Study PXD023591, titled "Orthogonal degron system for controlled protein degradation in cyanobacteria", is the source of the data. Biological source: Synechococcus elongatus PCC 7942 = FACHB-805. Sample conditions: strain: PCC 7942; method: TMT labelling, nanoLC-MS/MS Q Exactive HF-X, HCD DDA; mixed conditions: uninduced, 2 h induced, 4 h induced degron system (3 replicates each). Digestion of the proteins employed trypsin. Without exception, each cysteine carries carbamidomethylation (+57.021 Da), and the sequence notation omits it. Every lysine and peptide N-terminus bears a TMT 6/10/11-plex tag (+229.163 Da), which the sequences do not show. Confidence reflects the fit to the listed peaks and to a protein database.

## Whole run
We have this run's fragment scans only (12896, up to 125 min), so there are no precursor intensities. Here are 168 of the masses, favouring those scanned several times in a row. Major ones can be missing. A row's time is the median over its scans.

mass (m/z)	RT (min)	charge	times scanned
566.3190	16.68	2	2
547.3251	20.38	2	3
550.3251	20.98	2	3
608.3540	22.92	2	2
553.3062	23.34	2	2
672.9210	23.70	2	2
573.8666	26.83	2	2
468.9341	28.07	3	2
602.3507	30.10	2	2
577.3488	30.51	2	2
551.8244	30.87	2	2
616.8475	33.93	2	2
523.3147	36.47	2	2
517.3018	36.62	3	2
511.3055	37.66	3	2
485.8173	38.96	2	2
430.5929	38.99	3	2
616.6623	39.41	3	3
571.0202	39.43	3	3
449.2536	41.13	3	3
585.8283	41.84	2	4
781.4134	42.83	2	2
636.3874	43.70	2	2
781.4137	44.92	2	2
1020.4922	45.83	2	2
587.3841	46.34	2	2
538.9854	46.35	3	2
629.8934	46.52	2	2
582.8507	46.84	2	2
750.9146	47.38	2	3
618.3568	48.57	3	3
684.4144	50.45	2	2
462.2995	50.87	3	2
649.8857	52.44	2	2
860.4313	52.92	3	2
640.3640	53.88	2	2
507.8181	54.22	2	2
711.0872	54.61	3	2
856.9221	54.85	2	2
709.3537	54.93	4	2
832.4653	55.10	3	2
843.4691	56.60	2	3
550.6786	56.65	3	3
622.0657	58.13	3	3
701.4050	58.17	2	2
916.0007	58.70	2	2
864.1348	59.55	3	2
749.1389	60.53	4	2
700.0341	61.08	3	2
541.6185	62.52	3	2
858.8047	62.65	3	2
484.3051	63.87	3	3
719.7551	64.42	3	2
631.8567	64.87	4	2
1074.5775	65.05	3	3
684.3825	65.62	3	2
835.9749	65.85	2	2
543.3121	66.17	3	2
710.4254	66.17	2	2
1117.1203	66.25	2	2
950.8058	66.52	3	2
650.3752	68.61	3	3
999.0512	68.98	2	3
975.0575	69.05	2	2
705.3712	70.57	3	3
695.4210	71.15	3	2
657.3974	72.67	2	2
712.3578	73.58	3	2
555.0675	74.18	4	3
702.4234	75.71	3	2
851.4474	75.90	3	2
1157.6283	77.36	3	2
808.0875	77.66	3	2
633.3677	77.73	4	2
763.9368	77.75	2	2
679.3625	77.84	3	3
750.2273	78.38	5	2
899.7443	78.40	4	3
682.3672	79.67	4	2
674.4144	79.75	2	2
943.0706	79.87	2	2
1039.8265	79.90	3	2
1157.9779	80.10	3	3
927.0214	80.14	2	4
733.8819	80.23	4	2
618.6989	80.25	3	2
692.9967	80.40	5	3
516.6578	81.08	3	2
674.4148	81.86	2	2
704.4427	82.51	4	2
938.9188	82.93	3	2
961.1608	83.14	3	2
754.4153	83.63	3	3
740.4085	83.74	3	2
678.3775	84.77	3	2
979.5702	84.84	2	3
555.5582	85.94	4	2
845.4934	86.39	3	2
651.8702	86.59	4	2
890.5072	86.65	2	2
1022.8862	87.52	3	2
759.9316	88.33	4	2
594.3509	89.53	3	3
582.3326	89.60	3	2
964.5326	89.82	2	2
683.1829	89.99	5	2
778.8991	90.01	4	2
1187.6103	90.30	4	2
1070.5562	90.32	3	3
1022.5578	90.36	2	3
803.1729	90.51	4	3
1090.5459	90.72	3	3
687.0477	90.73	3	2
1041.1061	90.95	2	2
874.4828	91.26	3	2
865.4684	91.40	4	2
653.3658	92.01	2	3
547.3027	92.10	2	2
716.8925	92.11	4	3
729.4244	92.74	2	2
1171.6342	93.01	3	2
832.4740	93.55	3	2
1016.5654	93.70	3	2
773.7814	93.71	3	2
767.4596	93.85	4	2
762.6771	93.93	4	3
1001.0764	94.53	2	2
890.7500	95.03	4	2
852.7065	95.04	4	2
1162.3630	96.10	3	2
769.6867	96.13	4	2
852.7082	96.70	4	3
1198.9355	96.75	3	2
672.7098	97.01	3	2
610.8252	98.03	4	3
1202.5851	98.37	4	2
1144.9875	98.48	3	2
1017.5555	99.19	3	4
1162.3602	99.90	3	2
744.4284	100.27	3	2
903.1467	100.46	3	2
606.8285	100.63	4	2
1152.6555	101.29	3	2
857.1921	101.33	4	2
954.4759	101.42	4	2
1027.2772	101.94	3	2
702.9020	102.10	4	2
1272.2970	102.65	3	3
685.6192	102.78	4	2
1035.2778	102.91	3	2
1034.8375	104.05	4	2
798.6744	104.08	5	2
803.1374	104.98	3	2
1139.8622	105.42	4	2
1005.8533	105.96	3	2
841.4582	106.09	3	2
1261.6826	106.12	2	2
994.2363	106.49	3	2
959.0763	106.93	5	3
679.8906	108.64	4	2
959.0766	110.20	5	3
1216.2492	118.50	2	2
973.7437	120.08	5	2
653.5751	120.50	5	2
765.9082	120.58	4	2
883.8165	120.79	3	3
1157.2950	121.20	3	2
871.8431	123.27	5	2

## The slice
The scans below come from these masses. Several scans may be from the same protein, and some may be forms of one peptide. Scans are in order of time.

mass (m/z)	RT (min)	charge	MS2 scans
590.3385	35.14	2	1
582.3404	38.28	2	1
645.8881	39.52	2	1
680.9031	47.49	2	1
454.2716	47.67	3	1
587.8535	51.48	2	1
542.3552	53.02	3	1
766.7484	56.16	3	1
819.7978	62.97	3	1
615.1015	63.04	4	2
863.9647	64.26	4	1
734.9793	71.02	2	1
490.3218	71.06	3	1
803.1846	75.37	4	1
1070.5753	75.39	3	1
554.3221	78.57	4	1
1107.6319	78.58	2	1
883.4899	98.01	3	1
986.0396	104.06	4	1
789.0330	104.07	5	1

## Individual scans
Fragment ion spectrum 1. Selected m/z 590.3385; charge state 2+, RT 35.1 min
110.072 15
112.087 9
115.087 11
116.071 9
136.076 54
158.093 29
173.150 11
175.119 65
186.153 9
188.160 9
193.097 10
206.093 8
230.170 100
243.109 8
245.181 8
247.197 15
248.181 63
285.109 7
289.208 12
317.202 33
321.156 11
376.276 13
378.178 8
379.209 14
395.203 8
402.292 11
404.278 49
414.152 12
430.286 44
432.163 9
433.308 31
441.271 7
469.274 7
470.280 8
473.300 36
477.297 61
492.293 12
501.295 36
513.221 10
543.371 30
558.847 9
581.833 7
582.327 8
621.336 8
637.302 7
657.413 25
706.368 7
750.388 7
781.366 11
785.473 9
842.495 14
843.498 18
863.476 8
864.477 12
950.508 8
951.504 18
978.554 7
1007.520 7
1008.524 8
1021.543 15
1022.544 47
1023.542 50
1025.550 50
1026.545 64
Ions assigned:
| m/z | ion |
|---|---|
| 175.119 | y1 +R |
| 395.203 | y3 +GY |
| 637.302 | y5 +NQ |
| 750.388 | y6 +L |
| 863.476 | y7 +L |
| 317.202 | b1 +S |
| 430.286 | b2 +L |
| 543.371 | b3 +L |
| 657.413 | b4 +N |
| 785.473 | b5 +Q |
| 842.495 | b6 +G |
| 158.093 | y1-NH3 |
| 321.156 | y2-NH3 |
| 378.178 | y3-NH3 |
| 289.208 | a1 |
| 402.292 | a2 |
| 469.274 | int. LLNQ |
| 112.087 | immonium R-NH3 |
| 136.076 | immonium Y |
| 230.170 | whole tag |
Ranked matches: {"SLLNQGYR": "99%"}
Protein: Carboxysome assembly protein CcmM (ccmM, Q03513)

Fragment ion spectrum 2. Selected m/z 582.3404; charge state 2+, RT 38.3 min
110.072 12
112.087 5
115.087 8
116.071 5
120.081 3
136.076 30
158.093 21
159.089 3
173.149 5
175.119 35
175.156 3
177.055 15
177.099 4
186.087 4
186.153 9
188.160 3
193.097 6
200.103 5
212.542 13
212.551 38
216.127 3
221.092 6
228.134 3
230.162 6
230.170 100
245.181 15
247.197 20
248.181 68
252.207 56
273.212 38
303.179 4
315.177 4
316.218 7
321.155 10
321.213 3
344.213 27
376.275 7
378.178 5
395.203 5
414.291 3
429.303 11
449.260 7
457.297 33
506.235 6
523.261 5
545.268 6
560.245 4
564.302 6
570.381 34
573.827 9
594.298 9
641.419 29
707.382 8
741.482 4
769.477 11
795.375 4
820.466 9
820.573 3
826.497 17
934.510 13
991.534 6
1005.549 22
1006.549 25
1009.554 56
Ions assigned:
| m/z | ion |
|---|---|
| 175.119 | y1 +R |
| 395.203 | y3 +GY |
| 523.261 | y4 +Q |
| 594.298 | y5 +A |
| 707.382 | y6 +L |
| 820.466 | y7 +L |
| 344.213 | b1 +N |
| 457.297 | b2 +L |
| 570.381 | b3 +L |
| 641.419 | b4 +A |
| 769.477 | b5 +Q |
| 826.497 | b6 +G |
| 158.093 | y1-NH3 |
| 321.155 | y2-NH3 |
| 378.178 | y3-NH3 |
| 506.235 | y4-NH3 |
| 316.218 | a1 |
| 429.303 | a2 |
| 741.482 | a5 |
| 573.827 | precursor-NH3^2 |
| 112.087 | immonium R-NH3 |
| 136.076 | immonium Y |
| 230.170 | whole tag |
Ranked matches: {"NLLAQGYR": "99%"}
Protein: Carboxysome assembly protein CcmM (ccmM, Q03513)

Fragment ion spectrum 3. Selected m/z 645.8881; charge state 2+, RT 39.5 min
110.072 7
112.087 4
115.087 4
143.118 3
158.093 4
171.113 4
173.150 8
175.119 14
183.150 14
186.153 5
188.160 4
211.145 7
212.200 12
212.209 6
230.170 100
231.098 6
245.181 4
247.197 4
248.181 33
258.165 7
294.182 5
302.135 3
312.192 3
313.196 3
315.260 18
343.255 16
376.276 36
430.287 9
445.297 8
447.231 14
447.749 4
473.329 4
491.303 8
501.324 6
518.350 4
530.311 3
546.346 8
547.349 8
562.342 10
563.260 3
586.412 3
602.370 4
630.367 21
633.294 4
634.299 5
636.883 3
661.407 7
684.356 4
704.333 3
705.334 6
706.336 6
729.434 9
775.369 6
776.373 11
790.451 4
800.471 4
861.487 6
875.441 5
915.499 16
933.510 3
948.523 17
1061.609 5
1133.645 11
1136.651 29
Ions assigned:
| m/z | ion |
|---|---|
| 376.276 | y1 +K |
| 491.303 | y2 +D |
| 562.342 | y3 +A |
| 661.407 | y4 +V |
| 790.451 | y5 +E |
| 861.487 | y6 +A |
| 948.523 | y7 +S |
| 343.255 | b1 +I |
| 430.287 | b2 +S |
| 501.324 | b3 +A |
| 630.367 | b4 +E |
| 729.434 | b5 +V |
| 800.471 | b6 +A |
| 915.499 | b7 +D |
| 315.260 | a1 |
| 473.329 | a3 |
| 602.370 | a4 |
| 636.883 | precursor-H2O^2 |
| 230.170 | whole tag |
Ranked matches: {"ISAEVADK": "99%"}
Protein: Carboxysome assembly protein CcmM (ccmM, Q03513)

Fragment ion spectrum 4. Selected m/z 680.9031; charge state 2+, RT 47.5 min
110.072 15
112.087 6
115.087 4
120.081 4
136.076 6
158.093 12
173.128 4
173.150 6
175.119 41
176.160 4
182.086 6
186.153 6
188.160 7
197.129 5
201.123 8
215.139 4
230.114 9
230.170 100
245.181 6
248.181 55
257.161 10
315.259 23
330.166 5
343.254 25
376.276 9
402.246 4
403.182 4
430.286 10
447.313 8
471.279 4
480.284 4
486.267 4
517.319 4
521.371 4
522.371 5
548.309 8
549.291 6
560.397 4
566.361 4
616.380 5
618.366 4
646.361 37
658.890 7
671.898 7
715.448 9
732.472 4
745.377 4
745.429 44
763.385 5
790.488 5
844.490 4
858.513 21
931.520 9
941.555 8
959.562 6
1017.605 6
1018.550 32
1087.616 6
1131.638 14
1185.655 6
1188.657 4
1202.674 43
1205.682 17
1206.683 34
Ions assigned:
| m/z | ion |
|---|---|
| 175.119 | y1 +R |
| 402.246 | y3 +QV |
| 616.380 | y5 +IT |
| 715.448 | y6 +V |
| 844.490 | y7 +E |
| 931.520 | y8 +S |
| 1018.550 | y9 +S |
| 343.254 | b1 +L |
| 430.286 | b2 +S |
| 517.319 | b3 +S |
| 646.361 | b4 +E |
| 745.429 | b5 +V |
| 858.513 | b6 +I |
| 959.562 | b7 +T |
| 1087.616 | b8 +Q |
| 158.093 | y1-NH3 |
| 257.161 | y2-NH3 |
| 486.267 | y4-NH3 |
| 941.555 | b7-H2O |
| 315.259 | a1 |
| 618.366 | a4 |
| 671.898 | precursor-H2O^2 |
| 197.129 | int. IT-H2O |
| 215.139 | int. IT |
| 230.114 | int. TQ |
| 403.182 | int. SSEV |
| 112.087 | immonium R-NH3 |
| 230.170 | whole tag |
Ranked matches: {"LSSEVITQVR": "99%"}
Protein: Carboxysome assembly protein CcmM (ccmM, Q03513)

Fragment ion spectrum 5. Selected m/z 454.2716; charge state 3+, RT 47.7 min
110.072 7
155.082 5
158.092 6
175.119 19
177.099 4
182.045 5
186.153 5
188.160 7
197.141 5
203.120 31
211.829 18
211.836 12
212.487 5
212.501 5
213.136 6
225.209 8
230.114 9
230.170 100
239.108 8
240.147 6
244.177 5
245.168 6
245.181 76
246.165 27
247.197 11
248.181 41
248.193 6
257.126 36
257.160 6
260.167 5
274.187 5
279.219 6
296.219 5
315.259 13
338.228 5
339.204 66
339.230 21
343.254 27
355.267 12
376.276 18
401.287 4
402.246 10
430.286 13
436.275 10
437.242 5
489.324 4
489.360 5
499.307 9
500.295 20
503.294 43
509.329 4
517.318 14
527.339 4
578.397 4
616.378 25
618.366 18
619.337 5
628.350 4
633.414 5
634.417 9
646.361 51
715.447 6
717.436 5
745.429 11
Same neutral mass as scan 4, in a different charge state and at about the same time. Recurring here: that scan's b2, b3, b4, b5, y1, y3, y5 and y6.
Ions assigned:
| m/z | ion |
|---|---|
| 175.119 | y1 +R |
| 274.187 | y2 +V |
| 402.246 | y3 +Q |
| 503.294 | y4 +T |
| 616.378 | y5 +I |
| 715.447 | y6 +V |
| 343.254 | b1 +L |
| 430.286 | b2 +S |
| 517.318 | b3 +S |
| 646.361 | b4 +E |
| 745.429 | b5 +V |
| 158.092 | y1-NH3 |
| 257.160 | y2-NH3 |
| 499.307 | b3-H2O |
| 628.350 | b4-H2O |
| 315.259 | a1 |
| 489.324 | a3 |
| 618.366 | a4 |
| 717.436 | a5 |
| 230.170 | whole tag |
Ranked matches: {"LSSEVITQVR": "99%"}
Protein: Carboxysome assembly protein CcmM (ccmM, Q03513)

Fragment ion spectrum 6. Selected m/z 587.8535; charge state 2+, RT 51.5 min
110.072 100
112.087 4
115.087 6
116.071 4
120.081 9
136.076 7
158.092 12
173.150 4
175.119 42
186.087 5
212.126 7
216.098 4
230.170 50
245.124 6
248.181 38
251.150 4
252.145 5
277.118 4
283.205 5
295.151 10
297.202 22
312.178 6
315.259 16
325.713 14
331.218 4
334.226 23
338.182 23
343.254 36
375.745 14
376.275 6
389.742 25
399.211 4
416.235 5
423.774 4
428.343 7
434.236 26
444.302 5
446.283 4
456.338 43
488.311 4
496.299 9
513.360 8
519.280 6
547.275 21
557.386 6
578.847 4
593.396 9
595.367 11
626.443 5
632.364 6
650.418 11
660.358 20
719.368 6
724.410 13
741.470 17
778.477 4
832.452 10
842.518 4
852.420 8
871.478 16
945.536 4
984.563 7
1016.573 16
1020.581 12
Ions assigned:
| m/z | ion |
|---|---|
| 175.119 | y1 +R |
| 434.236 | y4 +TAS |
| 719.368 | y7 +GID |
| 832.452 | y8 +L |
| 343.254 | b1 +L |
| 456.338 | b2 +L |
| 513.360 | b3 +G |
| 626.443 | b4 +I |
| 741.470 | b5 +D |
| 842.518 | b6 +T |
| 158.092 | y1-NH3 |
| 245.124 | y2-NH3 |
| 315.259 | a1 |
| 428.343 | a2 |
| 578.847 | precursor-H2O^2 |
| 112.087 | immonium R-NH3 |
| 230.170 | whole tag |
Ranked matches: {"LLGIDTASR": "99%"}
Protein: Carboxysome assembly protein CcmM (ccmM, Q03513)
Looks chimeric with: LIHGQLFEVAIHR, 3+, precursor 588.02. Ions: y2 312.178, y4 496.299, b3 593.396, y5 595.367, b4 650.418, y6 724.410, b5 778.477, y7 871.478, y8 984.563

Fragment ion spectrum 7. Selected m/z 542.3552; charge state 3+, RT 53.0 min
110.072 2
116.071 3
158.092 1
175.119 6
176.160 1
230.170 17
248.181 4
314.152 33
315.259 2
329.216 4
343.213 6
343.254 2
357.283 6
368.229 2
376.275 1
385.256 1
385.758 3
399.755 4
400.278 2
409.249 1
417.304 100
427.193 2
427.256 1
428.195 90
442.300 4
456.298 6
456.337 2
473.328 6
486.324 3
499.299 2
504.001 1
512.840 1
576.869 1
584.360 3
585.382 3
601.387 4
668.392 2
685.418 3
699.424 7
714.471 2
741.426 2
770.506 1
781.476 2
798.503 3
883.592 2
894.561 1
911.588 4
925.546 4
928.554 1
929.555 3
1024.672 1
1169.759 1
Ions assigned:
| m/z | ion |
|---|---|
| 116.071 | y1 +P |
| 473.328 | y2 +K |
| 601.387 | y3 +Q |
| 714.471 | y4 +I |
| 685.418 | b4 |
| 343.213 | b4^2 |
| 798.503 | b5 +L |
| 399.755 | b5^2 |
| 911.588 | b6 +L |
| 456.298 | b6^2 |
| 1024.672 | b7 +I |
| 512.840 | b7^2 |
| 576.869 | b8^2 +Q |
| 584.360 | y3-NH3 |
| 668.392 | b4-NH3 |
| 781.476 | b5-NH3 |
| 894.561 | b6-NH3 |
| 770.506 | a5 |
| 883.592 | a6 |
| 230.170 | whole tag |
Ranked matches: {"RVAELLIQKP": "90%"}
Protein: Carboxysome assembly protein CcmM (ccmM, Q03513)
Looks chimeric with: LLENPLR, 2+, precursor 542.34. Ions: y1 175.119, y3 385.256, b2 456.337, y4 499.299, b3 585.382, b4 699.424, y6 741.426

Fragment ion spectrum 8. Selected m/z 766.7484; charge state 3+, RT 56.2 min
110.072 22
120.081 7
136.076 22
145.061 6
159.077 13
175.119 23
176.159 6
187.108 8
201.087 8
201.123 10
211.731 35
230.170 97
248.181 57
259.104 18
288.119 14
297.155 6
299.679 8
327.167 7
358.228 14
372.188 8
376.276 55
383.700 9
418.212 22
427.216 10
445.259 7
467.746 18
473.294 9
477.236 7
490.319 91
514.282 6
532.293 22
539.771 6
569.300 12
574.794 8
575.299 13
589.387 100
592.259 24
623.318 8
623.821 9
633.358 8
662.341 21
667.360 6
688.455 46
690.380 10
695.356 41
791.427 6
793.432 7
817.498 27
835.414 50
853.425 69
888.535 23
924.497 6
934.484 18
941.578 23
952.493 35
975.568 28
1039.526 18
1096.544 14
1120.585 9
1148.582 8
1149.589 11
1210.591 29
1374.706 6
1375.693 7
Ions assigned:
| m/z | ion |
|---|---|
| 376.276 | y1 +K |
| 490.319 | y2 +N |
| 589.387 | y3 +V |
| 688.455 | y4 +V |
| 817.498 | y5 +E |
| 888.535 | y6 +A |
| 975.568 | y7 +S |
| 358.228 | b1 +Q |
| 445.259 | b2 +S |
| 532.293 | b3 +S |
| 695.356 | b4 +Y |
| 853.425 | b6 +AS |
| 952.493 | b7 +V |
| 1039.526 | b8 +S |
| 1096.544 | b9 +G |
| 1210.591 | b10 +N |
| 473.294 | y2-NH3 |
| 514.282 | b3-H2O |
| 835.414 | b6-H2O |
| 934.484 | b7-H2O |
| 667.360 | a4 |
| 924.497 | a7 |
| 145.061 | int. SG |
| 159.077 | int. AS |
| 187.108 | int. SV |
| 201.087 | int. AE |
| 201.123 | int. LS |
| 259.104 | int. SGN |
| 288.119 | int. SAE |
| 372.188 | int. SGNL |
| 136.076 | immonium Y |
| 230.170 | whole tag |
Ranked matches: {"QSSYASVSGNLSAEVVNK": "99%"}
Protein: Carboxysome assembly protein CcmM (ccmM, Q03513)

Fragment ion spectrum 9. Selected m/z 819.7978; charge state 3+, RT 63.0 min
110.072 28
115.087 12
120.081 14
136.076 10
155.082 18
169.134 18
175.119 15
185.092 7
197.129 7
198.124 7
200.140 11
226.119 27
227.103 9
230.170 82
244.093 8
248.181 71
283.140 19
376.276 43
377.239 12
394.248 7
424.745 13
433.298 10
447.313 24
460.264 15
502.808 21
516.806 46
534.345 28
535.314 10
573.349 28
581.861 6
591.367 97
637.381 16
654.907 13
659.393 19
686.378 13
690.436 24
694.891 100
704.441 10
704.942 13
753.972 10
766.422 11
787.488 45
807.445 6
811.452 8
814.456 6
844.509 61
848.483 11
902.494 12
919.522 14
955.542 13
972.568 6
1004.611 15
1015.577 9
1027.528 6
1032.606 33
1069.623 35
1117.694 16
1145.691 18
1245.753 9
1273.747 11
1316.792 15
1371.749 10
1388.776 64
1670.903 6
Ions assigned:
| m/z | ion |
|---|---|
| 376.276 | y1 +K |
| 447.313 | y2 +A |
| 534.345 | y3 +S |
| 591.367 | y4 +G |
| 690.436 | y5 +V |
| 787.488 | y6 +P |
| 394.248 | y6^2 |
| 844.509 | y7 +G |
| 972.568 | y8 +Q |
| 1069.623 | y9 +P |
| 535.314 | y9^2 |
| 848.483 | b5 |
| 424.745 | b5^2 |
| 919.522 | b6 +A |
| 460.264 | b6^2 |
| 1032.606 | b7 +L |
| 516.806 | b7^2 |
| 1145.691 | b8 +I |
| 573.349 | b8^2 |
| 1273.747 | b9 +Q |
| 637.381 | b9^2 |
| 1388.776 | b10 +D |
| 694.891 | b10^2 |
| 807.445 | b12^2 +PQ |
| 1670.903 | b13 +G |
| 955.542 | y8-NH3 |
| 902.494 | b6-NH3 |
| 1015.577 | b7-NH3 |
| 1371.749 | b10-NH3 |
| 686.378 | b10-NH3^2 |
| 1004.611 | a7 |
| 1117.694 | a8 |
| 1245.753 | a9 |
| 155.082 | int. GP |
| 169.134 | int. PV-CO |
| 197.129 | int. PV |
| 198.124 | int. PQ-CO |
| 226.119 | int. PQ |
| 244.093 | int. QD |
| 283.140 | int. PQG |
| 120.081 | immonium F |
| 230.170 | whole tag |
Ranked matches: {"SRVFEALIQDPQGPVGSAK": "99%"}
Protein: Carboxysome assembly protein CcmM (ccmM, Q03513)

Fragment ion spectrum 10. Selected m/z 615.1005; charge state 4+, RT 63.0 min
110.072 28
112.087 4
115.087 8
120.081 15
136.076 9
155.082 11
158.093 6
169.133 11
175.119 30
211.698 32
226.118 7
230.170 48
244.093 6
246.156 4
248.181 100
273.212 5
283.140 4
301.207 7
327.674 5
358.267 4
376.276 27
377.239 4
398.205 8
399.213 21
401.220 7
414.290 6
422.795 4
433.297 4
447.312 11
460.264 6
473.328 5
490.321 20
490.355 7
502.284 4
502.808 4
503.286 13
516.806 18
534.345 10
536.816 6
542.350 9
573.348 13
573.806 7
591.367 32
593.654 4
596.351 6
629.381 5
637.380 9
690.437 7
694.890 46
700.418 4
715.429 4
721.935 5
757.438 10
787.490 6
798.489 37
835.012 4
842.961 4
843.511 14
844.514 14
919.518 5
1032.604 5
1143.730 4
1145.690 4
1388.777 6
The same neutral mass as scan 9, at another charge and at about the same time. Recurring here: that scan's b10^2, y1, y2, y3, y4, y5, y6 and y7.
Ions assigned:
| m/z | ion |
|---|---|
| 376.276 | y1 +K |
| 447.312 | y2 +A |
| 534.345 | y3 +S |
| 591.367 | y4 +G |
| 690.437 | y5 +V |
| 787.490 | y6 +P |
| 844.514 | y7 +G |
| 919.518 | b6 |
| 460.264 | b6^2 |
| 1032.604 | b7 +L |
| 516.806 | b7^2 |
| 1145.690 | b8 +I |
| 573.348 | b8^2 |
| 637.380 | b9^2 +Q |
| 1388.777 | b10 +D |
| 694.890 | b10^2 |
| 358.267 | y1-H2O |
| 283.140 | int. PQG |
| 112.087 | immonium R-NH3 |
| 120.081 | immonium F |
| 230.170 | whole tag |
Ranked matches: {"SRVFEALIQDPQGPVGSAK": "99%"}
Protein: Carboxysome assembly protein CcmM (ccmM, Q03513)

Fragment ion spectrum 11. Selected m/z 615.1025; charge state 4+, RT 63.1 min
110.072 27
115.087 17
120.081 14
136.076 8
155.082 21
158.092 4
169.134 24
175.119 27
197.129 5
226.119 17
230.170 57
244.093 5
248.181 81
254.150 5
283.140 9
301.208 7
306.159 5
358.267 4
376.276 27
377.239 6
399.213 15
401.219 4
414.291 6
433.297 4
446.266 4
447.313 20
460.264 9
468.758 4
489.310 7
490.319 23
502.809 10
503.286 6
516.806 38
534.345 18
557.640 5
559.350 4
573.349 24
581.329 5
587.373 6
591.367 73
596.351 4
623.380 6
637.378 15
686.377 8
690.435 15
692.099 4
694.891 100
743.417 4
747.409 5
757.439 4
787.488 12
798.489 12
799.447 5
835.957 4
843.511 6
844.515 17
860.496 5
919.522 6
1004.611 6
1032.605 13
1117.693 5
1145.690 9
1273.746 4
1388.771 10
The same precursor as scan 10 and at about the same time. The peaks in common include that scan's b10^2, y1, y2, y3, y4, y5, y6 and y7.
Ions assigned:
| m/z | ion |
|---|---|
| 376.276 | y1 +K |
| 447.313 | y2 +A |
| 534.345 | y3 +S |
| 591.367 | y4 +G |
| 690.435 | y5 +V |
| 787.488 | y6 +P |
| 844.515 | y7 +G |
| 919.522 | b6 |
| 460.264 | b6^2 |
| 1032.605 | b7 +L |
| 516.806 | b7^2 |
| 1145.690 | b8 +I |
| 573.349 | b8^2 |
| 1273.746 | b9 +Q |
| 637.378 | b9^2 |
| 1388.771 | b10 +D |
| 694.891 | b10^2 |
| 743.417 | b11^2 +P |
| 835.957 | b13^2 +QG |
| 358.267 | y1-H2O |
| 686.377 | b10-NH3^2 |
| 1004.611 | a7 |
| 1117.693 | a8 |
| 155.082 | int. GP |
| 169.134 | int. PV-CO |
| 197.129 | int. PV |
| 226.119 | int. PQ |
| 244.093 | int. QD |
| 254.150 | int. GPV |
| 283.140 | int. PQG |
| 120.081 | immonium F |
| 230.170 | whole tag |
Ranked matches: {"SRVFEALIQDPQGPVGSAK": "99%"}
Protein: Carboxysome assembly protein CcmM (ccmM, Q03513)

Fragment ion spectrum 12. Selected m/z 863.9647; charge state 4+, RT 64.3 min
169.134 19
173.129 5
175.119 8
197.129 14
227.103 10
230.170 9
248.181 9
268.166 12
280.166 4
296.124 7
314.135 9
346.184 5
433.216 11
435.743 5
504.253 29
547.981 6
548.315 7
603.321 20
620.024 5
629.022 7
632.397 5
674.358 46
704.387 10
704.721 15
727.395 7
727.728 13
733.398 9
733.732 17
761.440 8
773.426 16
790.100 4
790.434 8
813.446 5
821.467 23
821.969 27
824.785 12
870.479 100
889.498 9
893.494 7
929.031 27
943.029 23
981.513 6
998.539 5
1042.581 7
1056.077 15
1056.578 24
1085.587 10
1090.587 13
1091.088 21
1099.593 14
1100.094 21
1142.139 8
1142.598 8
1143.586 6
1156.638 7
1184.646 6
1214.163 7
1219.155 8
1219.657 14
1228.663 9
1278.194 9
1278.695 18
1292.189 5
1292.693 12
Ions assigned:
| m/z | ion |
|---|---|
| 175.119 | y1 +R |
| 346.184 | y4 +GGG |
| 433.216 | y5 +S |
| 504.253 | y6 +A |
| 603.321 | y7 +V |
| 674.358 | y8 +A |
| 773.426 | y9 +V |
| 870.479 | y10 +P |
| 435.743 | y10^2 |
| 998.539 | y11 +Q |
| 1142.598 | y13 +GS |
| 821.467 | b12^2 |
| 547.981 | b12^3 |
| 893.494 | b14^2 +GS |
| 943.029 | b15^2 +V |
| 629.022 | b15^3 |
| 1056.077 | b17^2 +PE |
| 704.387 | b17^3 |
| 1099.593 | b18^2 +S |
| 733.398 | b18^3 |
| 1184.646 | b20^2 +LG |
| 790.100 | b20^3 |
| 1292.189 | b22^2 +SQ |
| 981.513 | y11-NH3 |
| 1090.587 | b18-H2O^2 |
| 1091.088 | b18-NH3^2 |
| 1219.155 | b21-H2O^2 |
| 1219.657 | b21-NH3^2 |
| 169.134 | int. VP-CO |
| 197.129 | int. VP |
| 227.103 | int. PE |
| 268.166 | int. PVA |
| 296.124 | int. PES-H2O |
| 314.135 | int. PES |
| 230.170 | whole tag |
| 548.315 | b12^3 iso1 |
| 704.721 | b17^3 iso1 |
| 733.732 | b18^3 iso1 |
| 790.434 | b20^3 iso1 |
| 821.969 | b12^2 iso1 |
| 1056.578 | b17^2 iso1 |
| 1100.094 | b18^2 iso1 |
| 1292.693 | b22^2 iso1 |
Ranked matches: {"SRVFEALIQRPDGSVPESLGSQPVAVASGGGR": "99%"}
Protein: Carboxysome assembly protein CcmM (ccmM, Q03513)

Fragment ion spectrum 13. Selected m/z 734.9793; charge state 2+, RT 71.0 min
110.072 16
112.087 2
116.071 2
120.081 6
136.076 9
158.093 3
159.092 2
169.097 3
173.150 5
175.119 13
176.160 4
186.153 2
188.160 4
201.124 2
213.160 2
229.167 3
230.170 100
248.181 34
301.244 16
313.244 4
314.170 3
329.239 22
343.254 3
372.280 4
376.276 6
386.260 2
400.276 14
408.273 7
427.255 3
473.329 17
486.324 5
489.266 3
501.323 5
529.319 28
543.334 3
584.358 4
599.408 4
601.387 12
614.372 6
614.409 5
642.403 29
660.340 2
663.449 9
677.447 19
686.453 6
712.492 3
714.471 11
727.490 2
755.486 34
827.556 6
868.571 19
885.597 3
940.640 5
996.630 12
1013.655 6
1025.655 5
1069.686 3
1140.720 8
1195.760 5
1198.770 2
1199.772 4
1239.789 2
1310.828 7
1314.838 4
Against scan 7, this peptide measures about 156.10 Da lighter. The peaks in common include scan 7's y1, y2, y3 and y4. Shifted by that mass: scan 7's b4 to 529.319 (b3 here), b5 to 642.403 (b4 here), b6 to 755.486 (b5 here), b7 to 868.571 (b6 here).
Ions assigned:
| m/z | ion |
|---|---|
| 116.071 | y1 +P |
| 473.329 | y2 +K |
| 601.387 | y3 +Q |
| 714.471 | y4 +I |
| 827.556 | y5 +L |
| 940.640 | y6 +L |
| 1069.686 | y7 +E |
| 1140.720 | y8 +A |
| 329.239 | b1 +V |
| 400.276 | b2 +A |
| 529.319 | b3 +E |
| 642.403 | b4 +L |
| 755.486 | b5 +L |
| 868.571 | b6 +I |
| 996.630 | b7 +Q |
| 677.447 | b8^2 +K |
| 584.358 | y3-NH3 |
| 301.244 | a1 |
| 372.280 | a2 |
| 501.323 | a3 |
| 614.409 | a4 |
| 727.490 | a5 |
| 314.170 | int. AEL |
| 427.255 | int. AELL |
| 486.324 | int. QK |
| 599.408 | int. IQK |
| 712.492 | int. LIQK |
| 230.170 | whole tag |
Ranked matches: {"VAELLIQKP": "99%"}
Protein: Carboxysome assembly protein CcmM (ccmM, Q03513)

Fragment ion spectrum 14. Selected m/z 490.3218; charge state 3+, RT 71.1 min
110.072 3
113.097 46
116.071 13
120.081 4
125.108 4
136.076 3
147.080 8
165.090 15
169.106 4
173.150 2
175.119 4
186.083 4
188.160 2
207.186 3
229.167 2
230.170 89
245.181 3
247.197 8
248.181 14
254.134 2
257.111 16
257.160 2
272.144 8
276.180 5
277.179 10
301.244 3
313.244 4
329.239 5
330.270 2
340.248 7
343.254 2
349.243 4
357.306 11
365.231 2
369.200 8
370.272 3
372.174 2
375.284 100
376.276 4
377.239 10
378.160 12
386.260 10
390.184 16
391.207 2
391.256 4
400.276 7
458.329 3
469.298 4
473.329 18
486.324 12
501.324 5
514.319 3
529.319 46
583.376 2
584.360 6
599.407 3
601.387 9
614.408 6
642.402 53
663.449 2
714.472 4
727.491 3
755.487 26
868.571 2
Same neutral mass as scan 13, in a different charge state and at about the same time. The peaks in common include that scan's b3, b4, b5, b6, y1, y2, y3 and y4.
Ions assigned:
| m/z | ion |
|---|---|
| 116.071 | y1 +P |
| 473.329 | y2 +K |
| 601.387 | y3 +Q |
| 714.472 | y4 +I |
| 329.239 | b1 +V |
| 400.276 | b2 +A |
| 529.319 | b3 +E |
| 642.402 | b4 +L |
| 755.487 | b5 +L |
| 868.571 | b6 +I |
| 583.376 | y3-H2O |
| 584.360 | y3-NH3 |
| 301.244 | a1 |
| 501.324 | a3 |
| 614.408 | a4 |
| 727.491 | a5 |
| 599.407 | int. IQK |
| 230.170 | whole tag |
Ranked matches: {"VAELLIQKP": "99%"}
Protein: Carboxysome assembly protein CcmM (ccmM, Q03513)

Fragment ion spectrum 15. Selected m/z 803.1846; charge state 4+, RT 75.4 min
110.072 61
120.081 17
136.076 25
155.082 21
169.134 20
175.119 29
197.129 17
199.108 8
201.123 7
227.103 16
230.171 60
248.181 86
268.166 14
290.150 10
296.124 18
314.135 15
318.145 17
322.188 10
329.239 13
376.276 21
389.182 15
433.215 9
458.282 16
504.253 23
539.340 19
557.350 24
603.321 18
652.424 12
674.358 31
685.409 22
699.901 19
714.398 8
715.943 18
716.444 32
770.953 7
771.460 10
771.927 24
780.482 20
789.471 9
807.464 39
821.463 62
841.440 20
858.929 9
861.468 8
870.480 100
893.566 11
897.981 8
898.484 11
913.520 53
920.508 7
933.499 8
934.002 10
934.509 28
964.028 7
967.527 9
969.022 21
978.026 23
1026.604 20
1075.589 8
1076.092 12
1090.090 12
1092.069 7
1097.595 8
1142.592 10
Compared with scan 12, the neutral mass is about 243.12 Da lighter. Shared peaks include that scan's y1, y5, y6, y7, y8, y10 and y13. Shifted by that mass, divided by the ion's charge: that scan's b12^2 to 699.901 (b10^2 here), b14^2 to 771.927 (b12^2 here), b15^2 to 821.463 (b13^2 here), b17^2 to 934.509 (b15^2 here), b18^2 to 978.026 (b16^2 here).
Ions assigned:
| m/z | ion |
|---|---|
| 175.119 | y1 +R |
| 433.215 | y5 |
| 504.253 | y6 +A |
| 603.321 | y7 +V |
| 674.358 | y8 +A |
| 870.480 | y10 +PV |
| 1142.592 | y13 +GSQ |
| 329.239 | b1 +V |
| 789.471 | b5 |
| 699.901 | b10^2 |
| 771.927 | b12^2 +GS |
| 821.463 | b13^2 +V |
| 934.509 | b15^2 +PE |
| 978.026 | b16^2 +S |
| 771.460 | b5-H2O |
| 861.468 | b14-NH3^2 |
| 969.022 | b16-H2O^2 |
| 1097.595 | b19-H2O^2 |
| 268.166 | int. PVA |
| 296.124 | int. PES-H2O |
| 314.135 | int. PES |
| 120.081 | immonium F |
| 230.171 | whole tag |
Ranked matches: {"VFEALIQRPDGSVPESLGSQPVAVASGGGR": "90%"}
Protein: Carboxysome assembly protein CcmM (ccmM, Q03513)
Looks chimeric with: GLEQGFVLKPMNCPFHIQIYK, 4+, precursor 802.45. Ions: y1 376.276, y2 539.340, y3 652.424, b5 714.398, y4 780.482, y5 893.566

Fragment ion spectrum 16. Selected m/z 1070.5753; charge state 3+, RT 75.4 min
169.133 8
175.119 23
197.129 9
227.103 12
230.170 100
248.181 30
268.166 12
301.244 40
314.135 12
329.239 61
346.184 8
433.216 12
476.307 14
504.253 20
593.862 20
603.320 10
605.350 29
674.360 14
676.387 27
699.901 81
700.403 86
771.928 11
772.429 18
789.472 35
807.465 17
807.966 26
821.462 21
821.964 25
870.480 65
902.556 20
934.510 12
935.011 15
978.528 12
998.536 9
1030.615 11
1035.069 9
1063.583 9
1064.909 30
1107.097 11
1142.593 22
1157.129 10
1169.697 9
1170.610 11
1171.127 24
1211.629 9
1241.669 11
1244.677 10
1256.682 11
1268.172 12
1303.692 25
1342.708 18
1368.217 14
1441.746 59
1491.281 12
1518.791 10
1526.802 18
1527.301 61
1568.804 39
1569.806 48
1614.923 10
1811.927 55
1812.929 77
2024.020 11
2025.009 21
Same neutral mass as scan 15, in a different charge state and at about the same time. Shared peaks include that scan's b15^2, y1, y5, y6, y7, y8, y10 and y13.
Ions assigned:
| m/z | ion |
|---|---|
| 175.119 | y1 +R |
| 346.184 | y4 +GGG |
| 433.216 | y5 +S |
| 504.253 | y6 +A |
| 603.320 | y7 +V |
| 674.360 | y8 +A |
| 870.480 | y10 +PV |
| 998.536 | y11 +Q |
| 1142.593 | y13 +GS |
| 1342.708 | y15 +SL |
| 1568.804 | y17 +PE |
| 1811.927 | y20 +GSV |
| 2024.020 | y22 +PD |
| 329.239 | b1 +V |
| 476.307 | b2 +F |
| 605.350 | b3 +E |
| 676.387 | b4 +A |
| 789.472 | b5 +L |
| 902.556 | b6 +I |
| 1030.615 | b7 +Q |
| 593.862 | b8^2 +R |
| 699.901 | b10^2 +PD |
| 771.928 | b12^2 +GS |
| 821.462 | b13^2 +V |
| 934.510 | b15^2 +PE |
| 1169.697 | b8-NH3 |
| 301.244 | a1 |
| 1064.909 | precursor-NH3^3 |
| 169.133 | int. VP-CO |
| 197.129 | int. VP |
| 227.103 | int. PE |
| 268.166 | int. PVA |
| 314.135 | int. PES |
| 230.170 | whole tag |
| 700.403 | b10^2 iso1 |
| 772.429 | b12^2 iso1 |
| 821.964 | b13^2 iso1 |
| 935.011 | b15^2 iso1 |
| 1569.806 | y17 iso1 |
| 1812.929 | y20 iso1 |
| 2025.009 | y22 iso1 |
Ranked matches: {"VFEALIQRPDGSVPESLGSQPVAVASGGGR": "99%"}
Protein: Carboxysome assembly protein CcmM (ccmM, Q03513)

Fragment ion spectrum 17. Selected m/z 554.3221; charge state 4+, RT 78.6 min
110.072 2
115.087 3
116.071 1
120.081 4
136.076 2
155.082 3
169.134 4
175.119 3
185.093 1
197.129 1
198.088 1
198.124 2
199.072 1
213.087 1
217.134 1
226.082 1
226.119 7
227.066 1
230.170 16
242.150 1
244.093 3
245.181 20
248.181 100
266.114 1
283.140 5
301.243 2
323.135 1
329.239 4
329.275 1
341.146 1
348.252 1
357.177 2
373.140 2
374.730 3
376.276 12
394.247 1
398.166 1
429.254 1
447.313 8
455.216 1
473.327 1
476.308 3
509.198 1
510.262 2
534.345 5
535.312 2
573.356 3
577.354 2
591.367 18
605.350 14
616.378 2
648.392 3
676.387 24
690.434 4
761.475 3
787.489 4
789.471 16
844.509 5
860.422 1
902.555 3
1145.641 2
Relative to scan 9, the neutral mass is about 243.11 Da lighter. Shared peaks include scan 9's y2, y3, y4, y5, y6, y6^2, y7 and y9^2. Moved by the same mass: scan 9's b10 to 1145.641 (b8 here).
Ions assigned:
| m/z | ion |
|---|---|
| 376.276 | y1 +K |
| 447.313 | y2 +A |
| 534.345 | y3 +S |
| 591.367 | y4 +G |
| 690.434 | y5 +V |
| 787.489 | y6 +P |
| 394.247 | y6^2 |
| 844.509 | y7 +G |
| 535.312 | y9^2 +PQ |
| 329.239 | b1 +V |
| 476.308 | b2 +F |
| 605.350 | b3 +E |
| 676.387 | b4 +A |
| 789.471 | b5 +L |
| 902.555 | b6 +I |
| 1145.641 | b8 +QD |
| 573.356 | y4-H2O |
| 301.243 | a1 |
| 577.354 | a3 |
| 648.392 | a4 |
| 761.475 | a5 |
| 283.140 | int. PQG |
| 341.146 | int. QDP |
| 357.177 | int. IQD |
| 398.166 | int. DPQG |
| 120.081 | immonium F |
| 230.170 | whole tag |
Ranked matches: {"VFEALIQDPQGPVGSAK": "99%"}
Protein: Carboxysome assembly protein CcmM (ccmM, Q03513)

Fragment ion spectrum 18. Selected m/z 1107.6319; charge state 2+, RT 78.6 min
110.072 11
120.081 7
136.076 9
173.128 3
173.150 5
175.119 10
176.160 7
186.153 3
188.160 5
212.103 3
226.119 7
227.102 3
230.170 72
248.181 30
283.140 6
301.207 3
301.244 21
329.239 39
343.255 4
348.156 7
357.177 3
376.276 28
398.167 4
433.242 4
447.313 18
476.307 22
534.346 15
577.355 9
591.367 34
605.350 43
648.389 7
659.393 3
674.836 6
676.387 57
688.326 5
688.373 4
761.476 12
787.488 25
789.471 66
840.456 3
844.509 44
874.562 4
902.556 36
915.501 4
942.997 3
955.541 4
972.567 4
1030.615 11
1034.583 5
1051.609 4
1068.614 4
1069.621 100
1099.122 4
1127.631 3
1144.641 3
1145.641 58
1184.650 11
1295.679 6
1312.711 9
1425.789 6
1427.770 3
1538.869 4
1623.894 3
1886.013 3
The same neutral mass as scan 17, in a different charge state and at about the same time. Recurring here: that scan's b6, b8, y1, y2, y3, y4, y6 and y7.
Ions assigned:
| m/z | ion |
|---|---|
| 376.276 | y1 +K |
| 447.313 | y2 +A |
| 534.346 | y3 +S |
| 591.367 | y4 +G |
| 787.488 | y6 +PV |
| 844.509 | y7 +G |
| 972.567 | y8 +Q |
| 1069.621 | y9 +P |
| 1184.650 | y10 +D |
| 1312.711 | y11 +Q |
| 1425.789 | y12 +I |
| 1538.869 | y13 +L |
| 1886.013 | y16 +FEA |
| 329.239 | b1 +V |
| 476.307 | b2 +F |
| 605.350 | b3 +E |
| 676.387 | b4 +A |
| 789.471 | b5 +L |
| 902.556 | b6 +I |
| 1030.615 | b7 +Q |
| 1145.641 | b8 +D |
| 1427.770 | b11 +PQG |
| 1623.894 | b13 +PV |
| 955.541 | y8-NH3 |
| 1051.609 | y9-H2O |
| 1295.679 | y11-NH3 |
| 1127.631 | b8-H2O |
| 301.244 | a1 |
| 577.355 | a3 |
| 648.389 | a4 |
| 761.476 | a5 |
| 874.562 | a6 |
| 1099.122 | precursor-NH3^2 |
| 226.119 | int. PQ |
| 283.140 | int. PQG |
| 348.156 | int. FEA |
| 357.177 | int. IQD |
| 398.167 | int. DPQG |
| 120.081 | immonium F |
| 230.170 | whole tag |
Ranked matches: {"VFEALIQDPQGPVGSAK": "99%"}
Protein: Carboxysome assembly protein CcmM (ccmM, Q03513)

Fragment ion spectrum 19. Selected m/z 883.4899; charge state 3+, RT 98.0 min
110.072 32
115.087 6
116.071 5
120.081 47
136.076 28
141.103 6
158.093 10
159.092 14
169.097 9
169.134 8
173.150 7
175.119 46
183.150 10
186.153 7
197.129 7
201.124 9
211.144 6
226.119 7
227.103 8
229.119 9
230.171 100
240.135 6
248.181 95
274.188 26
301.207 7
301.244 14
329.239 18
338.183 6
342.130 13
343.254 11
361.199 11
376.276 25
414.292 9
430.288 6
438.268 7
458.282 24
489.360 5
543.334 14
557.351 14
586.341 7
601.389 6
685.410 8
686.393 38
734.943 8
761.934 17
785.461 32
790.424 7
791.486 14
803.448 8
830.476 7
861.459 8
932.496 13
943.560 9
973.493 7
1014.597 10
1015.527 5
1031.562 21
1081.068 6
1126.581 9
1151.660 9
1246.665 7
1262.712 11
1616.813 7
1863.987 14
Ions assigned:
| m/z | ion |
|---|---|
| 175.119 | y1 +R |
| 274.188 | y2 +V |
| 830.476 | y8 |
| 943.560 | y9 +I |
| 1014.597 | y10 +A |
| 1151.660 | y11 +H |
| 343.254 | b1 +L |
| 414.292 | b2 +A |
| 543.334 | b3 +E |
| 803.448 | b5 +PY |
| 1031.562 | b7 +ID |
| 158.093 | y1-NH3 |
| 240.135 | int. PAA |
| 110.072 | immonium H |
| 136.076 | immonium Y |
| 230.171 | whole tag |
Ranked matches: {"LAEPYIDPAAQVHAIASIIGDVR": "99%"}
Protein: Carboxysome assembly protein CcmM (ccmM, Q03513)

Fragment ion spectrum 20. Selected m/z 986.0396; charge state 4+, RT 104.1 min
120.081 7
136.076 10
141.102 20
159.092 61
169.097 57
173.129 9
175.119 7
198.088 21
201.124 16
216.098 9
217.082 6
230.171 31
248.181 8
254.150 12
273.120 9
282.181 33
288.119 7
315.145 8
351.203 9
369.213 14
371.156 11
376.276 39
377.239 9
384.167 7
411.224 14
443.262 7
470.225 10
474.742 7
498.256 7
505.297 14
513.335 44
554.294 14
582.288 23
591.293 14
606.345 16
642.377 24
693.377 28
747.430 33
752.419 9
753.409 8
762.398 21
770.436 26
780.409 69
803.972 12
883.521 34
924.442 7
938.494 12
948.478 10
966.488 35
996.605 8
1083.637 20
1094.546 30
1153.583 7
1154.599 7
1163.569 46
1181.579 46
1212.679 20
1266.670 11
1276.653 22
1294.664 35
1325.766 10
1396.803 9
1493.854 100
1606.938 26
Ions assigned:
| m/z | ion |
|---|---|
| 376.276 | y1 +K |
| 513.335 | y2 +H |
| 642.377 | y3 +E |
| 770.436 | y4 +Q |
| 883.521 | y5 +L |
| 996.605 | y6 +I |
| 1083.637 | y7 +S |
| 1212.679 | y8 +E |
| 1325.766 | y9 +L |
| 1396.803 | y10 +A |
| 1493.854 | y11 +P |
| 747.430 | y11^2 |
| 1606.938 | y12 +L |
| 803.972 | y12^2 |
| 377.239 | b1 +F |
| 505.297 | b2 +Q |
| 606.345 | b3 +T |
| 693.377 | b4 +S |
| 780.409 | b5 +S |
| 966.488 | b6 +W |
| 1094.546 | b7 +Q |
| 1181.579 | b8 +S |
| 1294.664 | b9 +L |
| 752.419 | y4-H2O |
| 753.409 | y4-NH3 |
| 762.398 | b5-H2O |
| 948.478 | b6-H2O |
| 1163.569 | b8-H2O |
| 1276.653 | b9-H2O |
| 938.494 | a6 |
| 1153.583 | a8 |
| 1266.670 | a9 |
| 141.102 | int. PA-CO |
| 169.097 | int. PA |
| 173.129 | int. SL-CO |
| 198.088 | int. QS-H2O |
| 201.124 | int. SL |
| 216.098 | int. QS |
| 217.082 | int. SE |
| 273.120 | int. SGQ |
| 282.181 | int. LPA |
| 288.119 | int. SEA |
| 315.145 | int. WQ |
| 369.213 | int. SLPA |
| 411.224 | int. PALE |
| 498.256 | int. PALES |
| 554.294 | int. PALSGQ |
| 120.081 | immonium F |
| 159.092 | immonium W |
| 230.171 | whole tag |
Ranked matches: {"FQTSSWQSLPALSGQSEATVLPALESILQEHK": "99%"}
Protein: Carboxysome assembly protein CcmM (ccmM, Q03513)

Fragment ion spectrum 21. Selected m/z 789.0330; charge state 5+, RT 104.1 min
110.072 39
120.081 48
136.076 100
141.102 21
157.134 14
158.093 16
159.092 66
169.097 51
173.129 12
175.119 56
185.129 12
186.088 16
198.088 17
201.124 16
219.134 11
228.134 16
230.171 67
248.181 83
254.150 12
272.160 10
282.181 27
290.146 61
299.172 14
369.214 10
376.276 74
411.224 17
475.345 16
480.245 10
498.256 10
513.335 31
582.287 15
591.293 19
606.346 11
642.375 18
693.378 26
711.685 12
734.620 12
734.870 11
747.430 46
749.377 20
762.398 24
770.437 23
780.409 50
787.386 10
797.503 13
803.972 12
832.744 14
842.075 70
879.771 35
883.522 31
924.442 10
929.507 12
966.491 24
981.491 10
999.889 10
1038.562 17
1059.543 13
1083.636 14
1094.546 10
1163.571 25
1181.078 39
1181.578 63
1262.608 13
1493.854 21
The same neutral mass as scan 20, at another charge and at about the same time. Shared peaks include that scan's y2, y3, y4, y5, y7, y11, y11^2 and y12^2.
Ions assigned:
| m/z | ion |
|---|---|
| 376.276 | y1 +K |
| 513.335 | y2 +H |
| 642.375 | y3 +E |
| 770.437 | y4 +Q |
| 883.522 | y5 +L |
| 1083.636 | y7 +SI |
| 1493.854 | y11 |
| 747.430 | y11^2 |
| 803.972 | y12^2 +L |
| 606.346 | b3 +FQT |
| 693.378 | b4 +S |
| 780.409 | b5 +S |
| 966.491 | b6 +W |
| 1094.546 | b7 +Q |
| 1181.578 | b8 +S |
| 762.398 | b5-H2O |
| 1163.571 | b8-H2O |
| 254.150 | int. ALS-H2O |
| 272.160 | int. ALS |
| 282.181 | int. LPA |
| 369.214 | int. SLPA |
| 411.224 | int. PALE |
| 498.256 | int. PALES |
| 110.072 | immonium H |
| 120.081 | immonium F |
| 159.092 | immonium W |
| 230.171 | whole tag |
Ranked matches: {"FQTSSWQSLPALSGQSEATVLPALESILQEHK": "90%"}
Protein: Carboxysome assembly protein CcmM (ccmM, Q03513)

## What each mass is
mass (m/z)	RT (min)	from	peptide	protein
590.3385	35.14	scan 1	SLLNQGYR	ccmM
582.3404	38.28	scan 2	NLLAQGYR	ccmM
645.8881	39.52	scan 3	ISAEVADK	ccmM
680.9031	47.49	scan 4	LSSEVITQVR	ccmM
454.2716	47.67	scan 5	LSSEVITQVR	ccmM
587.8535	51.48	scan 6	LLGIDTASR	ccmM
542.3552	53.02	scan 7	RVAELLIQKP	ccmM
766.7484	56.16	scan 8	QSSYASVSGNLSAEVVNK	ccmM
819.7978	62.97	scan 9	SRVFEALIQDPQGPVGSAK	ccmM
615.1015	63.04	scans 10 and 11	SRVFEALIQDPQGPVGSAK	ccmM
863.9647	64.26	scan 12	SRVFEALIQRPDGSVPESLGSQPVAVASGGGR	ccmM
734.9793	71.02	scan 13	VAELLIQKP	ccmM
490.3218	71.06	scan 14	VAELLIQKP	ccmM
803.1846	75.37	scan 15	VFEALIQRPDGSVPESLGSQPVAVASGGGR	ccmM
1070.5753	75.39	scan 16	VFEALIQRPDGSVPESLGSQPVAVASGGGR	ccmM
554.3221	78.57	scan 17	VFEALIQDPQGPVGSAK	ccmM
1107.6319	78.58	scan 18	VFEALIQDPQGPVGSAK	ccmM
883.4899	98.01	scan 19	LAEPYIDPAAQVHAIASIIGDVR	ccmM
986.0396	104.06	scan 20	FQTSSWQSLPALSGQSEATVLPALESILQEHK	ccmM
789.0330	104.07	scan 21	FQTSSWQSLPALSGQSEATVLPALESILQEHK	ccmM

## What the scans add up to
- Scans 1, 2, 3, 4, 5, 6, 7, 8, 9, 10, 11, 12, 13, 14, 15, 16, 17, 18, 19, 20 and 21: 14 peptides of Carboxysome assembly protein CcmM (ccmM, Q03513). These scans cover residues 15-37, 225-242, 299-348, 351-358, 406-433, 473-480, 483-514 and 530-539 of its 539 residues.